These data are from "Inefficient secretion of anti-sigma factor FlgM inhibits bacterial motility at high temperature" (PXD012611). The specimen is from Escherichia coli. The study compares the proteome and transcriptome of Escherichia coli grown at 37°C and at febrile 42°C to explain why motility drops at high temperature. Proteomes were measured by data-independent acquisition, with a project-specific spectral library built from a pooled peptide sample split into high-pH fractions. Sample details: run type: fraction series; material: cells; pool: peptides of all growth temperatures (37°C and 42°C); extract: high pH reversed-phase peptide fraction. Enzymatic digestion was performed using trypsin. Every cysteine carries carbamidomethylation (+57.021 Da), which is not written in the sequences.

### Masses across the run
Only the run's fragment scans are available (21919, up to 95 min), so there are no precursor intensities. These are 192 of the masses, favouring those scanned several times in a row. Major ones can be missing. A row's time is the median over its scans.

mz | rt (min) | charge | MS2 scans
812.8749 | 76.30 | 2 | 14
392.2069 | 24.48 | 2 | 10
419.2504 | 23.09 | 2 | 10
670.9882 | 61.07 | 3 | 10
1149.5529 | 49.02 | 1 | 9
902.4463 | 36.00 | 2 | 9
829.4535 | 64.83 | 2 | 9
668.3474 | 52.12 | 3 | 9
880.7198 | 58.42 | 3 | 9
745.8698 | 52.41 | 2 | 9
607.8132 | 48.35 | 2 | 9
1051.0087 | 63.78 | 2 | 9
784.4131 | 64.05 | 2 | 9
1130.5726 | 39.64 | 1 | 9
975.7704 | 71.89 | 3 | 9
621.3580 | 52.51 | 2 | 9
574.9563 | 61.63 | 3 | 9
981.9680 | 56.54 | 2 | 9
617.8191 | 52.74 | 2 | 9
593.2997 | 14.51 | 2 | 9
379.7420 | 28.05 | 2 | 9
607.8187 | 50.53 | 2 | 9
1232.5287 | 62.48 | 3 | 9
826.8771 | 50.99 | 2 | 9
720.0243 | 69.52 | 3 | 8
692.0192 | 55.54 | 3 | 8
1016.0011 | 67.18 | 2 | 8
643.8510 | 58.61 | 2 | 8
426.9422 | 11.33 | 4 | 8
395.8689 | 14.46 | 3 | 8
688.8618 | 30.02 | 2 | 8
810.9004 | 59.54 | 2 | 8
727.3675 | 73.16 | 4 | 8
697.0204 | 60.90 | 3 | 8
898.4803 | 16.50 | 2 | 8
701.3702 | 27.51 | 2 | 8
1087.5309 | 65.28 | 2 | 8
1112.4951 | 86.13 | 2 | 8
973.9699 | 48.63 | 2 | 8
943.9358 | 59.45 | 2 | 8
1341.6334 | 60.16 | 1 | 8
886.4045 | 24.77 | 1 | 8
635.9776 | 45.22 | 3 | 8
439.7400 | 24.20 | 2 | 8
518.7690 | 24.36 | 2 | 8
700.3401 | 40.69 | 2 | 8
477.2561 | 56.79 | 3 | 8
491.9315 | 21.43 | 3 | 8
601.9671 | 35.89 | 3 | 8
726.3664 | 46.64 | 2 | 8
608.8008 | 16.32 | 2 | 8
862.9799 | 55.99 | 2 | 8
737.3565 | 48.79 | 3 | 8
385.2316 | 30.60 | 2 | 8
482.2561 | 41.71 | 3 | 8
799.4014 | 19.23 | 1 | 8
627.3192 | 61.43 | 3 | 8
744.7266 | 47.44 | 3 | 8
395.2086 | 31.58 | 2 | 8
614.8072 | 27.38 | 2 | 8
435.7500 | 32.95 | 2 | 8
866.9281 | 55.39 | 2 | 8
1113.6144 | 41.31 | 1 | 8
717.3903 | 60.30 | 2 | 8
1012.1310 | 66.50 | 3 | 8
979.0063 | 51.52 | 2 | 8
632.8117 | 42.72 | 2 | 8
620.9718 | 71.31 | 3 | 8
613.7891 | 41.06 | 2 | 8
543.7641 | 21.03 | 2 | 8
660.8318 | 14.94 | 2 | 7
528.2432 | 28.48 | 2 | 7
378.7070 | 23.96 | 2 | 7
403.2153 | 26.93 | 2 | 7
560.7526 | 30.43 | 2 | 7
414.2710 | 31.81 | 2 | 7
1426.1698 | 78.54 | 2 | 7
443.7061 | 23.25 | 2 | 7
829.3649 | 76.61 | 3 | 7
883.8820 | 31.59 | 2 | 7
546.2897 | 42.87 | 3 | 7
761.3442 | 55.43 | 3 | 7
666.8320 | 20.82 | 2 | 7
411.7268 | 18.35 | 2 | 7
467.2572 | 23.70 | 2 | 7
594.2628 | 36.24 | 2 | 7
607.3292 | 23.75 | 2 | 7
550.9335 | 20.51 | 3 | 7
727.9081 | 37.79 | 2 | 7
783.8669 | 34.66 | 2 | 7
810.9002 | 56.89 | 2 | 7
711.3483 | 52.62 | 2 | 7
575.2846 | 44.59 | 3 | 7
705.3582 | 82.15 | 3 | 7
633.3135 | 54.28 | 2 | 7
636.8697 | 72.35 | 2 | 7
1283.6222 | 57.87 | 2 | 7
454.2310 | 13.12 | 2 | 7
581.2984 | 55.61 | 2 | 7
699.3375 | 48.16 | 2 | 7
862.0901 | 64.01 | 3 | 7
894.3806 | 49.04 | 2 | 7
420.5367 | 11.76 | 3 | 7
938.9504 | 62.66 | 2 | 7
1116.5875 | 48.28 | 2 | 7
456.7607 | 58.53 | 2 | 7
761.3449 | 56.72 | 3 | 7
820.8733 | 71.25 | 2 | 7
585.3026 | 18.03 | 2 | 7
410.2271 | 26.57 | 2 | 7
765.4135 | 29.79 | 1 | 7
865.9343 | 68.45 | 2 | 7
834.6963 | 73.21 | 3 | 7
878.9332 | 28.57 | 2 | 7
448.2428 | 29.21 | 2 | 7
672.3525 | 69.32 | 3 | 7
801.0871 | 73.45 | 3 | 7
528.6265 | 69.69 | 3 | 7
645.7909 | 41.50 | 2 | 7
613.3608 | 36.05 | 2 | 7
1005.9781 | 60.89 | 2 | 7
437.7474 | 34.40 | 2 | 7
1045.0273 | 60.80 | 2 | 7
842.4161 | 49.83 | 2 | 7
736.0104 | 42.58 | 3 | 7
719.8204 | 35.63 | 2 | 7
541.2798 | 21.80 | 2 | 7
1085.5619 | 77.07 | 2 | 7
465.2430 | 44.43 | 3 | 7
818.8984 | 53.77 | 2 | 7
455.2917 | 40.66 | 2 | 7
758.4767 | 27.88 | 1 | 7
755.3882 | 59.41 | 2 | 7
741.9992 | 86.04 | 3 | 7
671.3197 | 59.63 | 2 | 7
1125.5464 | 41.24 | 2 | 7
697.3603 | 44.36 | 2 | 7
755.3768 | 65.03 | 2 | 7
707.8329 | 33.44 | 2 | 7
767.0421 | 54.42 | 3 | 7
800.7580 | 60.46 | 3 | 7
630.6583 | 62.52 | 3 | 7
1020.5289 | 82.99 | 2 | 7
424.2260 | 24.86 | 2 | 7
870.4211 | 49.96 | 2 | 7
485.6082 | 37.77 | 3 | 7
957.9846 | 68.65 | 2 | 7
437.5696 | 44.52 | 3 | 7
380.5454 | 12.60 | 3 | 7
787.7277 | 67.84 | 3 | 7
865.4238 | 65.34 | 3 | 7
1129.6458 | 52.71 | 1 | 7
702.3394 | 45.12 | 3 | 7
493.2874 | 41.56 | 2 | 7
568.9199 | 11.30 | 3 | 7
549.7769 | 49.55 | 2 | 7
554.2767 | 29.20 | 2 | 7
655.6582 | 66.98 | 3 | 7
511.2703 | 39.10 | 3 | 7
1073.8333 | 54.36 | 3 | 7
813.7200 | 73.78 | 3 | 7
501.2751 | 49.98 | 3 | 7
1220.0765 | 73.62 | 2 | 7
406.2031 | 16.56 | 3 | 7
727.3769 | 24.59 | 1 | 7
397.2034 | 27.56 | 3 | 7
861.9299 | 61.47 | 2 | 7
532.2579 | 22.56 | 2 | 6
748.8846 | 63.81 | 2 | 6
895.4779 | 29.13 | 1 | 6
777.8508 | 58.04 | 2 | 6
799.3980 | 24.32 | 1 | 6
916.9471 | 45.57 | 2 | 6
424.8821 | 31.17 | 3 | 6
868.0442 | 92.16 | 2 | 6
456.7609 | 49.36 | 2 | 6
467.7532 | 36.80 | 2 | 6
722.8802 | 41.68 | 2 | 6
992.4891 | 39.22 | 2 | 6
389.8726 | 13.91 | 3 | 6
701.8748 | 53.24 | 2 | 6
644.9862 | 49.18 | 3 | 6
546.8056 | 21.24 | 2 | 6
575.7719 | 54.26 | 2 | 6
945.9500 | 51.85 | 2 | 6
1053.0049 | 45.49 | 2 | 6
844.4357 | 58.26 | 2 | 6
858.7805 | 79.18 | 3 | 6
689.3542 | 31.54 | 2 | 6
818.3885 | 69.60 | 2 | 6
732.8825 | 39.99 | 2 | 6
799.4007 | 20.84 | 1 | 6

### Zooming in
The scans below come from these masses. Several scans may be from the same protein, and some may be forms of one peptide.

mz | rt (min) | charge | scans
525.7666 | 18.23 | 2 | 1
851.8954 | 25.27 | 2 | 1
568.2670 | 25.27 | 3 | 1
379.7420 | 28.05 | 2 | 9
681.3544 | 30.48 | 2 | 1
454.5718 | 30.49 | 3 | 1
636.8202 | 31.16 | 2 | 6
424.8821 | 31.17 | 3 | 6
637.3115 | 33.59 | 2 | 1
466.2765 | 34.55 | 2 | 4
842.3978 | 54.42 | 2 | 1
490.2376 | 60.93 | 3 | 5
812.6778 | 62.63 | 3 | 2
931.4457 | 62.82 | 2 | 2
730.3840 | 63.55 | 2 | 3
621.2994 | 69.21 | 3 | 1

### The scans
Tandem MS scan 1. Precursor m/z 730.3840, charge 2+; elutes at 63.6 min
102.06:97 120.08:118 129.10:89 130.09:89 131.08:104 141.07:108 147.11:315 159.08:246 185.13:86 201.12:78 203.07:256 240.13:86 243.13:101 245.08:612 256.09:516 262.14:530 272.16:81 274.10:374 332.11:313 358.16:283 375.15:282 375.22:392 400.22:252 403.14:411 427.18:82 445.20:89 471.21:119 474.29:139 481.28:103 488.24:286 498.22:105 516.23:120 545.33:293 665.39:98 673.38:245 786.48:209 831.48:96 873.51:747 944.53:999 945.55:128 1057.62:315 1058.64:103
Potential peptides:
- ASDELASIQAVIDK - 99%
Fragment matches:
| m/z | ion |
|---|---|
| 102.06 | Imm-E |
| 129.10 | y1-H2O |
| 130.09 | y1-NH3 |
| 131.08 | a2 |
| 141.07 | b2-H2O |
| 147.11 | y1 |
| 159.08 | b2 |
| 185.13 | internal LA |
| 201.12 | internal SI |
| 203.07 | internal SD |
| 243.13 | internal EL |
| 245.08 | internal DE |
| 256.09 | b3-H2O |
| 262.14 | y2 |
| 272.16 | internal LAS |
| 274.10 | b3 |
| 332.11 | internal SDE |
| 358.16 | internal DEL |
| 375.15 | a4 |
| 375.22 | y3 |
| 400.22 | internal ASIQ |
| 403.14 | b4 |
| 445.20 | internal SDEL |
| 474.29 | y4 |
| 488.24 | a5 |
| 498.22 | b5-H2O |
| 516.23 | b5 |
| 545.33 | y5 |
| 673.38 | y6 |
| 786.48 | y7 |
| 873.51 | y8 |
| 944.53 | y9 |
| 1057.62 | y10 |

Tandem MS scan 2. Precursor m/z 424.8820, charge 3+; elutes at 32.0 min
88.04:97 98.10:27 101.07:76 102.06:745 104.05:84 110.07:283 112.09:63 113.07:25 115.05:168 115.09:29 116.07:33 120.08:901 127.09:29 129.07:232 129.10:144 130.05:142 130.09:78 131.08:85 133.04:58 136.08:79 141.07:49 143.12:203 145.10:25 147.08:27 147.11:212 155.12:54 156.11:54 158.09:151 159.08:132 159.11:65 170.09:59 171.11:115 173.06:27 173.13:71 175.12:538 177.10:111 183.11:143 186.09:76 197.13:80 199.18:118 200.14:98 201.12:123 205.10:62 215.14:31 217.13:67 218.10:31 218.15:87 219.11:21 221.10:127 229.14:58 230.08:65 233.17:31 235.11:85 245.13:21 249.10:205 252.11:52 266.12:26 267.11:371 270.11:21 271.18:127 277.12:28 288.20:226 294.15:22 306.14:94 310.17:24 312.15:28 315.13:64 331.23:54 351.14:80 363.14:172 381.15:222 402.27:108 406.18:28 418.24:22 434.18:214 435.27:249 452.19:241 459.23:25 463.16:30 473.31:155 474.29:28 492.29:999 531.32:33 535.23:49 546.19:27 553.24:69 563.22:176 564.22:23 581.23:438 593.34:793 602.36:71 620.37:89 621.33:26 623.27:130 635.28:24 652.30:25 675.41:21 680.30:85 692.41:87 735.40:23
Potential peptides:
- EHNAEVTGFIR - 99%
Fragment matches:
| m/z | ion |
|---|---|
| 102.06 | a1 |
| 110.07 | Imm-H |
| 112.09 | Imm-R-NH3 |
| 120.08 | Imm-F |
| 131.08 | internal TG-CO |
| 141.07 | internal TG-H2O |
| 158.09 | y1-NH3 |
| 159.08 | internal TG |
| 173.13 | internal VT-CO |
| 175.12 | y1 |
| 177.10 | internal GF-CO |
| 183.11 | internal VT-H2O |
| 186.09 | internal NA |
| 201.12 | internal VT |
| 205.10 | internal GF |
| 249.10 | b2-H2O |
| 252.11 | internal HN |
| 267.11 | b2 |
| 271.18 | y2-NH3 |
| 288.20 | y2 |
| 306.14 | internal TGF |
| 315.13 | internal NAE |
| 363.14 | b3-H2O |
| 381.15 | b3 |
| 418.24 | y3-NH3 |
| 434.18 | b4-H2O |
| 435.27 | y3 |
| 452.19 | b4 |
| 492.29 | y4 |
| 553.24 | a5 |
| 563.22 | b5-H2O |
| 581.23 | b5 |
| 593.34 | y5 |
| 680.30 | b6 |
| 692.41 | y6 |

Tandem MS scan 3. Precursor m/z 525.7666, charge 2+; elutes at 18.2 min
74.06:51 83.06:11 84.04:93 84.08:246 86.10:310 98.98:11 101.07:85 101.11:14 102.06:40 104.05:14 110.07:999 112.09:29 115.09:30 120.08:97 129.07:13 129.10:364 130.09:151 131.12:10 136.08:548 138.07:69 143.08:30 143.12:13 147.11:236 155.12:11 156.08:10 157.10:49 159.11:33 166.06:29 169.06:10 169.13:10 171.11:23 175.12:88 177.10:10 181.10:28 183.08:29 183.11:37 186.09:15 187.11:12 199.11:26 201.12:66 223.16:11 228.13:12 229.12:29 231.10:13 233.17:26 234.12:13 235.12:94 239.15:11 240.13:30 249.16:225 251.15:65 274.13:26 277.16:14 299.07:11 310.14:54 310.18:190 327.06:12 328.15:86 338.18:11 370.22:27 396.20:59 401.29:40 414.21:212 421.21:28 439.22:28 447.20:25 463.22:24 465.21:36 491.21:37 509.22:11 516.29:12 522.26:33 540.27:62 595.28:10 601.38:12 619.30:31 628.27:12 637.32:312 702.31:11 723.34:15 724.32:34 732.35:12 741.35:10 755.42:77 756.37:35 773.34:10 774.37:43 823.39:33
Potential peptides:
- YLHPTEYK - 99%
Fragment matches:
| m/z | ion |
|---|---|
| 74.06 | Imm-T |
| 84.04 | Imm-E-H2O |
| 84.08 | Imm-K-NH3 |
| 86.10 | Imm-L/I |
| 101.11 | Imm-K |
| 102.06 | Imm-E |
| 110.07 | Imm-H |
| 129.10 | y1-H2O |
| 130.09 | y1-NH3 |
| 136.08 | Imm-Y |
| 147.11 | y1 |
| 171.11 | internal PT-CO |
| 181.10 | internal PT-H2O |
| 199.11 | internal PT |
| 223.16 | internal LH-CO |
| 231.10 | internal TE |
| 235.12 | internal HP |
| 249.16 | a2 |
| 251.15 | internal LH |
| 277.16 | b2 |
| 310.14 | internal PTE-H2O |
| 310.18 | y2 |
| 328.15 | internal PTE |
| 396.20 | b3-H2O |
| 414.21 | b3 |
| 421.21 | y3-H2O |
| 439.22 | y3 |
| 465.21 | internal HPTE |
| 491.21 | internal PTEY |
| 522.26 | y4-H2O |
| 540.27 | y4 |
| 619.30 | y5-H2O |
| 637.32 | y5 |
| 741.35 | b6 |
| 756.37 | y6-H2O |
| 774.37 | y6 |

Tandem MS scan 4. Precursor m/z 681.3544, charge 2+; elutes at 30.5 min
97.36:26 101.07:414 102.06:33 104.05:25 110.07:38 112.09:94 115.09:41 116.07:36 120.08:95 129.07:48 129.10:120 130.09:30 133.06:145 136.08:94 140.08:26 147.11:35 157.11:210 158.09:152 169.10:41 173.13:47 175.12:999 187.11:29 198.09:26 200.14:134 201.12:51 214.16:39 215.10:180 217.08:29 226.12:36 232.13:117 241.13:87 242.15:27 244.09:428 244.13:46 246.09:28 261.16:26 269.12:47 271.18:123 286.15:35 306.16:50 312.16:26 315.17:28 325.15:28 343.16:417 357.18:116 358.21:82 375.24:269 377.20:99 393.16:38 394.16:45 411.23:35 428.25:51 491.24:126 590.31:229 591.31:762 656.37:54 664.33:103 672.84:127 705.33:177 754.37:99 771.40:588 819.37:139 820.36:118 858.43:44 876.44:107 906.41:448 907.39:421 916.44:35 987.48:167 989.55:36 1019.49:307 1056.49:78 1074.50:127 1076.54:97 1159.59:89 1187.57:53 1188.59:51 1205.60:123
Potential peptides:
- RESLGLDSESIR - 99%
Fragment matches:
| m/z | ion |
|---|---|
| 102.06 | Imm-E |
| 112.09 | Imm-R-NH3 |
| 157.11 | y1-H2O |
| 158.09 | y1-NH3 |
| 173.13 | internal SL-CO |
| 175.12 | y1 |
| 201.12 | internal SL |
| 217.08 | internal ES |
| 269.12 | b2-NH3 |
| 271.18 | y2-NH3 |
| 286.15 | b2 |
| 358.21 | y3-NH3 |
| 375.24 | y3 |
| 377.20 | b7-H2O++ |
| 591.31 | y5 |
| 656.37 | b6 |
| 672.84 | prec-NH3++ |
| 754.37 | b7-NH3 |
| 771.40 | b7 |
| 858.43 | b8 |
| 876.44 | y8 |
| 987.48 | b9 |
| 989.55 | y9 |
| 1056.49 | b10-H2O |
| 1074.50 | b10 |
| 1076.54 | y10 |
| 1159.59 | a11 |
| 1187.57 | b11 |
| 1188.59 | y11-NH3 |
| 1205.60 | y11 |
Likely interfering peptide: VDQLSNDVNAMR [z=2] - b2 215.10, y2 306.16, b3 343.16, y4 491.24, y5 590.31, y6 705.33, y7 819.37, y8 906.41, y9 1019.49

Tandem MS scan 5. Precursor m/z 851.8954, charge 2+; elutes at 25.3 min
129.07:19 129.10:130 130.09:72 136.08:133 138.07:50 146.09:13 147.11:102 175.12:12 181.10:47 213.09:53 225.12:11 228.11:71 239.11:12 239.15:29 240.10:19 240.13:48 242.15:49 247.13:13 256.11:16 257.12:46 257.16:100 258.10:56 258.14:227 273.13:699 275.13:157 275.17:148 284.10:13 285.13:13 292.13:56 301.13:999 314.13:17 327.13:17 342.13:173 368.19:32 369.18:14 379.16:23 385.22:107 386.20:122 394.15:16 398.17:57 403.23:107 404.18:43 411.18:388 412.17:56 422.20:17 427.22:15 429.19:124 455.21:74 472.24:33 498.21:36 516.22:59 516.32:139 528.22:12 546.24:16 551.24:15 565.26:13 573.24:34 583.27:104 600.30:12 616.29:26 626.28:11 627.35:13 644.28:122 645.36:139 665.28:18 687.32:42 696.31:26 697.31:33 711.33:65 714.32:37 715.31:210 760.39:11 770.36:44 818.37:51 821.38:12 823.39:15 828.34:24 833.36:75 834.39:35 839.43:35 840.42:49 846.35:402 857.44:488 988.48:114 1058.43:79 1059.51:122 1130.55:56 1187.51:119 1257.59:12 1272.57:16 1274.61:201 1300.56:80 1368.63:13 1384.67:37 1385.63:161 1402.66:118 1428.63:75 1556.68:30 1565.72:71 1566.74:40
Potential peptides:
- HYQSGAAMPDELQQK - 99%
Fragment matches:
| m/z | ion |
|---|---|
| 129.07 | internal GA |
| 129.10 | y1-H2O |
| 130.09 | y1-NH3 |
| 136.08 | Imm-Y |
| 147.11 | y1 |
| 213.09 | internal PD |
| 242.15 | internal LQ |
| 257.12 | internal QQ |
| 257.16 | y2-H2O |
| 258.14 | y2-NH3 |
| 273.13 | a2 |
| 275.17 | y2 |
| 292.13 | internal YQ |
| 301.13 | b2 |
| 342.13 | internal PDE |
| 385.22 | y3-H2O |
| 386.20 | y3-NH3 |
| 403.23 | y3 |
| 411.18 | b3-H2O |
| 429.19 | b3 |
| 455.21 | internal PDEL |
| 498.21 | b4-H2O |
| 516.22 | b4 |
| 516.32 | y4 |
| 573.24 | b5 |
| 583.27 | internal PDELQ |
| 626.28 | b6-H2O |
| 627.35 | y5-H2O |
| 644.28 | b6 |
| 645.36 | y5 |
| 687.32 | a7 |
| 697.31 | b7-H2O |
| 711.33 | internal PDELQQ |
| 715.31 | b7 |
| 818.37 | a8 |
| 828.34 | b8-H2O |
| 839.43 | y7-H2O |
| 840.42 | y7-NH3 |
| 846.35 | b8 |
| 857.44 | y7 |
| 988.48 | y8 |
| 1058.43 | b10 |
| 1059.51 | y9 |
| 1130.55 | y10 |
| 1257.59 | y12-NH3 |
| 1272.57 | a12 |
| 1274.61 | y12 |
| 1300.56 | b12 |
| 1384.67 | y13-H2O |
| 1385.63 | y13-NH3 |
| 1402.66 | y13 |
| 1428.63 | b13 |
| 1556.68 | b14 |
| 1565.72 | y14 |

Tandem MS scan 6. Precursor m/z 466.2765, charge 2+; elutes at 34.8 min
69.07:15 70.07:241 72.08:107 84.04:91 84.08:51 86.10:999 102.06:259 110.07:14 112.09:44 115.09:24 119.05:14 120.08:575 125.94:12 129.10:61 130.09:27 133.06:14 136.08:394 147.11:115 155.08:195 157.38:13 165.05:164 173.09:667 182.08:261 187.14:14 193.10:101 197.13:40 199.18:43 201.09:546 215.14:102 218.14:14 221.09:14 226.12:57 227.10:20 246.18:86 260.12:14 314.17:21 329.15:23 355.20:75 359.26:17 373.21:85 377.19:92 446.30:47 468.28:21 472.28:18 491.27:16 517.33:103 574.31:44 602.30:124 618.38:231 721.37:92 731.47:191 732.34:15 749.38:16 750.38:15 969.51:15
Potential peptides:
- AEITASLVK - 99%
Fragment matches:
| m/z | ion |
|---|---|
| 72.08 | Imm-V |
| 84.04 | Imm-E-H2O |
| 84.08 | Imm-K-NH3 |
| 86.10 | Imm-L/I |
| 102.06 | Imm-E |
| 129.10 | y1-H2O |
| 130.09 | y1-NH3 |
| 147.11 | y1 |
| 173.09 | a2 |
| 201.09 | b2 |
| 215.14 | y4-NH3++ |
| 246.18 | y2 |
| 260.12 | internal TAS |
| 314.17 | b3 |
| 359.26 | y3 |
| 373.21 | internal ITAS |
| 446.30 | y4 |
| 517.33 | y5 |
| 618.38 | y6 |
| 731.47 | y7 |

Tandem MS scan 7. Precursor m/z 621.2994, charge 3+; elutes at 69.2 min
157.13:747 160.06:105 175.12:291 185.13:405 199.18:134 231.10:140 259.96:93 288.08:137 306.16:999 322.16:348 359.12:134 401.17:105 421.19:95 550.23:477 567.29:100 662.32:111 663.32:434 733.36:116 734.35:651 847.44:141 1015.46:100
Potential peptides:
- ALTEAN[Deamidated]GDIELAIEN[Deamidated]MR - 85%
Fragment matches:
| m/z | ion |
|---|---|
| 157.13 | a2 |
| 175.12 | y1 |
| 185.13 | b2 |
| 231.10 | internal TE |
| 288.08 | internal N[Deamidated]GD |
| 306.16 | y2 |
| 359.12 | internal AN[Deamidated]GD |
| 401.17 | internal N[Deamidated]GDI |
| 421.19 | y3 |
| 550.23 | y4 |
| 663.32 | y5 |
| 734.35 | y6 |
| 847.44 | y7 |
| 1015.46 | b10 |

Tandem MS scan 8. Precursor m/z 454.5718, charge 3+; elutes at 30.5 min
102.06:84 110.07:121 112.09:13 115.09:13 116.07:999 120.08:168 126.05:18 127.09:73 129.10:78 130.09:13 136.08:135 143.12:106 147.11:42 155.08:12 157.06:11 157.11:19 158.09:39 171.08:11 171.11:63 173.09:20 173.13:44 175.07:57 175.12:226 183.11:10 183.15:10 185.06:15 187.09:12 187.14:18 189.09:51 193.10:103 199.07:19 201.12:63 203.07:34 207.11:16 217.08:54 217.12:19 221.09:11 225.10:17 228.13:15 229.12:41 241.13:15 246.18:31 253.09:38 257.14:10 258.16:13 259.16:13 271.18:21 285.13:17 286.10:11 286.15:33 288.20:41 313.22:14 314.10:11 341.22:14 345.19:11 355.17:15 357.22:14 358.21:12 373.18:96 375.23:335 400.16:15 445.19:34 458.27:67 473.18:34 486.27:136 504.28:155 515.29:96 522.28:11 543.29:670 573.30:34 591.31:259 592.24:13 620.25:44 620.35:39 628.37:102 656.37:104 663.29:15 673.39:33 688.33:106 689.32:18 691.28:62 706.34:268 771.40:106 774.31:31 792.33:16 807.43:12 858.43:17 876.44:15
Same neutral mass as scan 4, at another charge and at about the same time. Shared peaks include that scan's b2, b6, b7, b8, y1, y3, y5 and y8.
Potential peptides:
- RESLGLDSESIR - 99%
Fragment matches:
| m/z | ion |
|---|---|
| 102.06 | Imm-E |
| 112.09 | Imm-R-NH3 |
| 143.12 | internal LG-CO |
| 157.11 | y1-H2O |
| 158.09 | y1-NH3 |
| 171.11 | internal LG |
| 173.13 | internal SL-CO |
| 175.07 | internal DS-CO |
| 175.12 | y1 |
| 183.11 | internal SL-H2O |
| 185.06 | internal DS-H2O |
| 189.09 | internal ES-CO |
| 199.07 | internal ES-H2O |
| 201.12 | internal SL |
| 203.07 | internal DS |
| 217.08 | internal ES |
| 229.12 | internal LD |
| 271.18 | y2-NH3 |
| 286.15 | b2 |
| 288.20 | y2 |
| 345.19 | a3 |
| 355.17 | b3-H2O |
| 358.21 | y3-NH3 |
| 373.18 | b3 |
| 375.23 | y3 |
| 458.27 | a4 |
| 486.27 | b4 |
| 504.28 | y4 |
| 515.29 | a5 |
| 543.29 | b5 |
| 573.30 | y5-H2O |
| 591.31 | y5 |
| 628.37 | a6 |
| 656.37 | b6 |
| 688.33 | y6-H2O |
| 706.34 | y6 |
| 771.40 | b7 |
| 858.43 | b8 |
| 876.44 | y8 |

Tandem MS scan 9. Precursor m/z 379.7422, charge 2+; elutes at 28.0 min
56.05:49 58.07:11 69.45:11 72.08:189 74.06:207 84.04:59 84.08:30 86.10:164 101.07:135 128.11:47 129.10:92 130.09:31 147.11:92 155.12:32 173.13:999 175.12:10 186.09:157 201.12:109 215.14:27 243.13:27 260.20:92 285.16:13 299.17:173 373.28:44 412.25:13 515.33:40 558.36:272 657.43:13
Potential peptides:
- TVGQLLK - 70%
- TVGQLIK - 30%
Fragment matches, taking the likeliest candidate:
| m/z | ion |
|---|---|
| 72.08 | Imm-V |
| 74.06 | a1 |
| 84.04 | Imm-Q-NH3 |
| 84.08 | Imm-K-NH3 |
| 86.10 | Imm-L/I |
| 101.07 | Imm-Q |
| 129.10 | y1-H2O |
| 130.09 | y1-NH3 |
| 147.11 | y1 |
| 173.13 | a2 |
| 186.09 | internal GQ |
| 201.12 | b2 |
| 260.20 | y2 |
| 285.16 | internal VGQ |
| 299.17 | internal GQL |
| 373.28 | y3 |
| 412.25 | internal GQLL |
| 558.36 | y5 |
| 657.43 | y6 |

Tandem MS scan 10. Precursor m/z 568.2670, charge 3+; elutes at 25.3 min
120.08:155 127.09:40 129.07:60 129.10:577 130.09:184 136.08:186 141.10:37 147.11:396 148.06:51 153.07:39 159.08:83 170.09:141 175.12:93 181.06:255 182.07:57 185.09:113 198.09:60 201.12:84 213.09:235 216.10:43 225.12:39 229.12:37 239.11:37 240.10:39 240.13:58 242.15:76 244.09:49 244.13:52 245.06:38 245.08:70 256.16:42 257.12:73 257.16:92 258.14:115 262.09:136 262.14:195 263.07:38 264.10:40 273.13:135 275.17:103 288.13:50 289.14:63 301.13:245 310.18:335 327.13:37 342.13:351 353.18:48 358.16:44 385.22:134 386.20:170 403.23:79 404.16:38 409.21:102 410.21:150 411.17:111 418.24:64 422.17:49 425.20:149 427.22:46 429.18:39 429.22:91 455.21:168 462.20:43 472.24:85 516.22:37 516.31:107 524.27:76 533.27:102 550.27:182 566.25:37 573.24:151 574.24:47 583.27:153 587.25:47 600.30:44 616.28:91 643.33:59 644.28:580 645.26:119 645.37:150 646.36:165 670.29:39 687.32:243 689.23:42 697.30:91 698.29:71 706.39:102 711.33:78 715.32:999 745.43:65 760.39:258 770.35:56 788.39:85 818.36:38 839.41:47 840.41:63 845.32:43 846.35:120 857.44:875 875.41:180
The same neutral mass as scan 5, in a different charge state and at about the same time. Recurring here: that scan's b6, b7, b8, y1, y2, y3, y4 and y7.
Potential peptides:
- HYQSGAAMPDELQQK - 99%
Fragment matches:
| m/z | ion |
|---|---|
| 129.07 | internal GA |
| 129.10 | y1-H2O |
| 130.09 | y1-NH3 |
| 136.08 | Imm-Y |
| 147.11 | y1 |
| 185.09 | internal PD-CO |
| 198.09 | internal QS-H2O |
| 213.09 | internal PD |
| 216.10 | internal QS |
| 242.15 | internal LQ |
| 257.12 | internal QQ |
| 257.16 | y2-H2O |
| 258.14 | y2-NH3 |
| 273.13 | a2 |
| 275.17 | y2 |
| 301.13 | b2 |
| 342.13 | internal PDE |
| 358.16 | b7++ |
| 385.22 | y3-H2O |
| 386.20 | y3-NH3 |
| 403.23 | y3 |
| 411.17 | b3-H2O |
| 429.22 | y7++ |
| 455.21 | internal PDEL |
| 516.22 | b4 |
| 516.31 | y4 |
| 573.24 | b5 |
| 583.27 | internal PDELQ |
| 616.28 | a6 |
| 644.28 | b6 |
| 687.32 | a7 |
| 697.30 | b7-H2O |
| 698.29 | b7-NH3 |
| 711.33 | internal PDELQQ |
| 715.32 | b7 |
| 760.39 | y6 |
| 818.36 | a8 |
| 839.41 | y7-H2O |
| 840.41 | y7-NH3 |
| 846.35 | b8 |
| 857.44 | y7 |

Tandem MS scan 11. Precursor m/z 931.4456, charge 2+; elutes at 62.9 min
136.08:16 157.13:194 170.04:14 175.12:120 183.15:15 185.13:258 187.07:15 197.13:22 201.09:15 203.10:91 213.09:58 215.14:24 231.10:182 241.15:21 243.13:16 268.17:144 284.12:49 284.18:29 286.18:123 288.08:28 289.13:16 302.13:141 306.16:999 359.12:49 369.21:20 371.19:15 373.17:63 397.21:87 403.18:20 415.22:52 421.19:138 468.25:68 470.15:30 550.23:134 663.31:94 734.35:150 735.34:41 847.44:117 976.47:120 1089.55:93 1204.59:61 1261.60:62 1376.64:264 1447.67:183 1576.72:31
The same neutral mass as scan 7, in a different charge state, but 6 min earlier. Shared peaks include scan 7's b2, y1, y2, y3, y4, y5, y6 and y7.
Potential peptides:
- ALTEAN[Deamidated]GDIELAIEN[Deamidated]MR - 99%
Fragment matches:
| m/z | ion |
|---|---|
| 157.13 | a2 |
| 175.12 | y1 |
| 185.13 | b2 |
| 197.13 | internal LT-H2O |
| 201.09 | internal EA |
| 203.10 | internal TE-CO |
| 213.09 | internal TE-H2O |
| 215.14 | internal LT |
| 231.10 | internal TE |
| 243.13 | internal IE |
| 268.17 | b3-H2O |
| 284.12 | internal TEA-H2O |
| 286.18 | b3 |
| 288.08 | internal N[Deamidated]GD |
| 289.13 | y2-NH3 |
| 302.13 | internal TEA |
| 306.16 | y2 |
| 359.12 | internal AN[Deamidated]GD |
| 397.21 | b4-H2O |
| 403.18 | y3-H2O |
| 415.22 | b4 |
| 421.19 | y3 |
| 468.25 | b5-H2O |
| 550.23 | y4 |
| 663.31 | y5 |
| 734.35 | y6 |
| 847.44 | y7 |
| 976.47 | y8 |
| 1204.59 | y10 |
| 1261.60 | y11 |
| 1376.64 | y12 |
| 1447.67 | y13 |
| 1576.72 | y14 |

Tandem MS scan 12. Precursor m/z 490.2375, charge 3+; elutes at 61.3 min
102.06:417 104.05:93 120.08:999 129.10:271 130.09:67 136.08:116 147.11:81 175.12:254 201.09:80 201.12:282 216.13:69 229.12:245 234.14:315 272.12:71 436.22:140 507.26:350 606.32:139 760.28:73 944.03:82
Potential peptides:
- VETDFAAEVAAMSK - 90%
Fragment matches:
| m/z | ion |
|---|---|
| 102.06 | Imm-E |
| 104.05 | Imm-M |
| 120.08 | Imm-F |
| 129.10 | y1-H2O |
| 130.09 | y1-NH3 |
| 147.11 | y1 |
| 201.09 | internal AE |
| 201.12 | a2 |
| 216.13 | y2-H2O |
| 229.12 | b2 |
| 234.14 | y2 |
| 272.12 | internal AAE |
| 436.22 | y4 |
| 507.26 | y5 |
| 606.32 | y6 |

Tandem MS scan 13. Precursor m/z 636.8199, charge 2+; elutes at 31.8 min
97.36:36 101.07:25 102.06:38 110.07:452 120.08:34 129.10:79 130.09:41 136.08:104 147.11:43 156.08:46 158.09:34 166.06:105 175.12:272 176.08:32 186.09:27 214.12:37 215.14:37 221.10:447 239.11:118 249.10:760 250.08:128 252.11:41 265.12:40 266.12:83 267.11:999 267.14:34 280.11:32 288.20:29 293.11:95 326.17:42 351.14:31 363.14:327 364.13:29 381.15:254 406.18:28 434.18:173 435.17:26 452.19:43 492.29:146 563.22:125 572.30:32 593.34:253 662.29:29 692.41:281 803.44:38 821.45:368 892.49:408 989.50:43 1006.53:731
The same neutral mass as scan 2, in a different charge state and at about the same time. Shared peaks include that scan's b2, b3, b4, y1, y2, y4, y5 and y6.
Potential peptides:
- EHNAEVTGFIR - 99%
Fragment matches:
| m/z | ion |
|---|---|
| 102.06 | a1 |
| 110.07 | Imm-H |
| 120.08 | Imm-F |
| 158.09 | y1-NH3 |
| 175.12 | y1 |
| 186.09 | internal NA |
| 239.11 | a2 |
| 249.10 | b2-H2O |
| 252.11 | internal HN |
| 267.11 | b2 |
| 288.20 | y2 |
| 363.14 | b3-H2O |
| 381.15 | b3 |
| 434.18 | b4-H2O |
| 452.19 | b4 |
| 492.29 | y4 |
| 563.22 | b5-H2O |
| 572.30 | y10++ |
| 593.34 | y5 |
| 662.29 | b6-H2O |
| 692.41 | y6 |
| 803.44 | y7-H2O |
| 821.45 | y7 |
| 892.49 | y8 |
| 989.50 | y9-NH3 |
| 1006.53 | y9 |

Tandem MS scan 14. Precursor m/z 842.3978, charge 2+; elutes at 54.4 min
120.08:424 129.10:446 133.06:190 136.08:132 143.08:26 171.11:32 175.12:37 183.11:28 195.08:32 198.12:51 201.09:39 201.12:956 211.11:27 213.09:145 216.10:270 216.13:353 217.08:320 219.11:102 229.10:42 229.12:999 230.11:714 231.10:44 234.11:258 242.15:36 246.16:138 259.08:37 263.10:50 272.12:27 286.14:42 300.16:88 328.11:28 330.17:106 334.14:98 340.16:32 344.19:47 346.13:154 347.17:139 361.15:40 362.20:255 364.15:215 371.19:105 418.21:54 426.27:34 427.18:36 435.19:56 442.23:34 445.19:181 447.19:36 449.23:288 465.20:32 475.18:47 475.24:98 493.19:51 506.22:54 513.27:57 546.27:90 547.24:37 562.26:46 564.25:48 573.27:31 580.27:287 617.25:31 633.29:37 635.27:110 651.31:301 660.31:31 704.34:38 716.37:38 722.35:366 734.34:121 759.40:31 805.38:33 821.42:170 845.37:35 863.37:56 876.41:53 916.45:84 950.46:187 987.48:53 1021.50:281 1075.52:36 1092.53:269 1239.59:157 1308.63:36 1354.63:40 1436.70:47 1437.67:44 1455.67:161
Against scan 12, this peptide measures about 215.09 Da heavier. Shared peaks include scan 12's b2. Moved by the same mass: that scan's y1 to 362.20 (y3 here), y2 to 449.23 (y4 here), y4 to 651.31 (y6 here), y5 to 722.35 (y7 here), y6 to 821.42 (y8 here).
Potential peptides:
- VETDFAAEVAAMSKQS - 99%
Fragment matches:
| m/z | ion |
|---|---|
| 120.08 | Imm-F |
| 143.08 | internal AA |
| 171.11 | internal VA |
| 198.12 | internal SK-H2O |
| 201.09 | internal AE |
| 201.12 | a2 |
| 211.11 | b2-H2O |
| 213.09 | internal ET-H2O |
| 216.10 | y2-H2O |
| 216.13 | internal SK |
| 217.08 | y2-NH3 |
| 219.11 | internal FA |
| 229.12 | b2 |
| 231.10 | internal ET |
| 234.11 | y2 |
| 242.15 | internal VAA |
| 263.10 | internal DF |
| 272.12 | internal AAE |
| 300.16 | internal AEV |
| 328.11 | internal ETD-H2O |
| 330.17 | b3 |
| 334.14 | internal DFA |
| 344.19 | y3-H2O |
| 346.13 | internal ETD |
| 347.17 | internal MSK |
| 361.15 | internal AAMS |
| 362.20 | y3 |
| 364.15 | internal TDF |
| 371.19 | internal AAEV |
| 418.21 | internal AMSK |
| 427.18 | b4-H2O |
| 435.19 | internal TDFA |
| 445.19 | b4 |
| 449.23 | y4 |
| 475.24 | internal MSKQ |
| 493.19 | internal ETDF |
| 562.26 | y5-H2O |
| 580.27 | y5 |
| 633.29 | y6-H2O |
| 651.31 | y6 |
| 704.34 | y7-H2O |
| 722.35 | y7 |
| 734.34 | b7 |
| 821.42 | y8 |
| 845.37 | b8-H2O |
| 863.37 | b8 |
| 950.46 | y9 |
| 1021.50 | y10 |
| 1075.52 | y11-NH3 |
| 1092.53 | y11 |
| 1239.59 | y12 |
| 1354.63 | y13 |
| 1437.67 | y14-H2O |
| 1455.67 | y14 |

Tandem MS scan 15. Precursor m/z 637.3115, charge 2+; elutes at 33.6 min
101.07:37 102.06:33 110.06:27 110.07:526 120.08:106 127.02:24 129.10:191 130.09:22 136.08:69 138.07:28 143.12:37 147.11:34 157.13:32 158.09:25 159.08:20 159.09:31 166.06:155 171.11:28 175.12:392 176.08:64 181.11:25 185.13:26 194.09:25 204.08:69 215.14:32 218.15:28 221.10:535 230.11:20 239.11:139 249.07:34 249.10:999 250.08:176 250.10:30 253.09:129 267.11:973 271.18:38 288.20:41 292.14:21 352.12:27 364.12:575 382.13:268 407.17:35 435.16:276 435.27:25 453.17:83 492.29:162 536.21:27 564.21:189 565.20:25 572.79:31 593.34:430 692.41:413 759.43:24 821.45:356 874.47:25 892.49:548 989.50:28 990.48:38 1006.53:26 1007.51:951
Compared with scan 13, this peptide measures about 0.98 Da heavier. Recurring here: that scan's b2, y1, y2, y4, y5, y6, y7 and y8. Shifted by that mass, divided by the ion's charge: that scan's b3 to 382.13, b4 to 453.17, y9 to 1007.51, y10++ to 572.79.
Potential peptides:
- EHN[Deamidated]AEVTGFIR - 99%
Fragment matches:
| m/z | ion |
|---|---|
| 102.06 | a1 |
| 110.07 | Imm-H |
| 120.08 | Imm-F |
| 158.09 | y1-NH3 |
| 159.08 | internal TG |
| 175.12 | y1 |
| 239.11 | a2 |
| 249.10 | b2-H2O |
| 253.09 | internal HN[Deamidated] |
| 267.11 | b2 |
| 271.18 | y2-NH3 |
| 288.20 | y2 |
| 364.12 | b3-H2O |
| 382.13 | b3 |
| 435.16 | b4-H2O |
| 435.27 | y3 |
| 453.17 | b4 |
| 492.29 | y4 |
| 564.21 | b5-H2O |
| 572.79 | y10++ |
| 593.34 | y5 |
| 692.41 | y6 |
| 821.45 | y7 |
| 892.49 | y8 |
| 989.50 | y9-H2O |
| 990.48 | y9-NH3 |
| 1007.51 | y9 |

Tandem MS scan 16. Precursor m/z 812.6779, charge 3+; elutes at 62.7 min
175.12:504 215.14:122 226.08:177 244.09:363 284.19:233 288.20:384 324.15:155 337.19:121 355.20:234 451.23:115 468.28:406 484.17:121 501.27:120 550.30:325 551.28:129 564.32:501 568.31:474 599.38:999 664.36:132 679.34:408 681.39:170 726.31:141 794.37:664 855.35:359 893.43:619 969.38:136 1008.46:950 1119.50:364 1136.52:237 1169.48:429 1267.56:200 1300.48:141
Potential peptides:
- WHCLEENEAMQDVDDFELR - 99%
Fragment matches:
| m/z | ion |
|---|---|
| 175.12 | y1 |
| 226.08 | internal EN-H2O |
| 244.09 | internal EN |
| 288.20 | y2 |
| 324.15 | b2 |
| 484.17 | b3 |
| 564.32 | y4 |
| 679.34 | y5 |
| 726.31 | b5 |
| 794.37 | y6 |
| 855.35 | b6 |
| 893.43 | y7 |
| 969.38 | b7 |
| 1008.46 | y8 |
| 1119.50 | y9-NH3 |
| 1136.52 | y9 |
| 1169.48 | b9 |
| 1267.56 | y10 |

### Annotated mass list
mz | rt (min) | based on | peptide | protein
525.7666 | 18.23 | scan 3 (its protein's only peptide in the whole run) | YLHPTEYK | relA (rests on one peptide)
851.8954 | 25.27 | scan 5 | HYQSGAAMPDELQQK | dcp
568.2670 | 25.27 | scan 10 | HYQSGAAMPDELQQK | dcp
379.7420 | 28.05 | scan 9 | TVGQLLK (I or L uncertain) | tsf (or a close relative)
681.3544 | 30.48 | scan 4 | RESLGLDSESIR | dcp
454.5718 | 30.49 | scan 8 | RESLGLDSESIR | dcp
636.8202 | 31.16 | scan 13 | EHNAEVTGFIR | tsf
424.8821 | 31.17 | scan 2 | EHNAEVTGFIR | tsf
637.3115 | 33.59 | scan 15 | EHN[Deamidated]AEVTGFIR | tsf
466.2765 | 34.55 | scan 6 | AEITASLVK | tsf
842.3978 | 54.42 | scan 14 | VETDFAAEVAAMSKQS | tsf
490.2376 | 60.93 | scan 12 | VETDFAAEVAAMSK | tsf
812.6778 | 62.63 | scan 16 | WHCLEENEAMQDVDDFELR | dcp
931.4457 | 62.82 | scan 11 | ALTEAN[Deamidated]GDIELAIEN[Deamidated]MR | tsf
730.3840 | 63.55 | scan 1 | ASDELASIQAVIDK | dcp
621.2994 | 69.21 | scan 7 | ALTEAN[Deamidated]GDIELAIEN[Deamidated]MR | tsf

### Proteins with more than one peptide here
- Scans 1, 4, 5, 8, 10 and 16: 4 peptides of Dipeptidyl carboxypeptidase (dcp, P24171). These scans cover residues 123-134, 312-325, 521-535 and 561-579 of its 681 residues.
- Scans 2, 6, 7, 9, 11, 12, 13, 14 and 15: 6 peptides of Elongation factor Ts (tsf, P0A6P3). These scans cover residues 2-10, 26-42, 241-258 and 268-283 of its 283 residues. 1 of the peptides could also come from a close relative.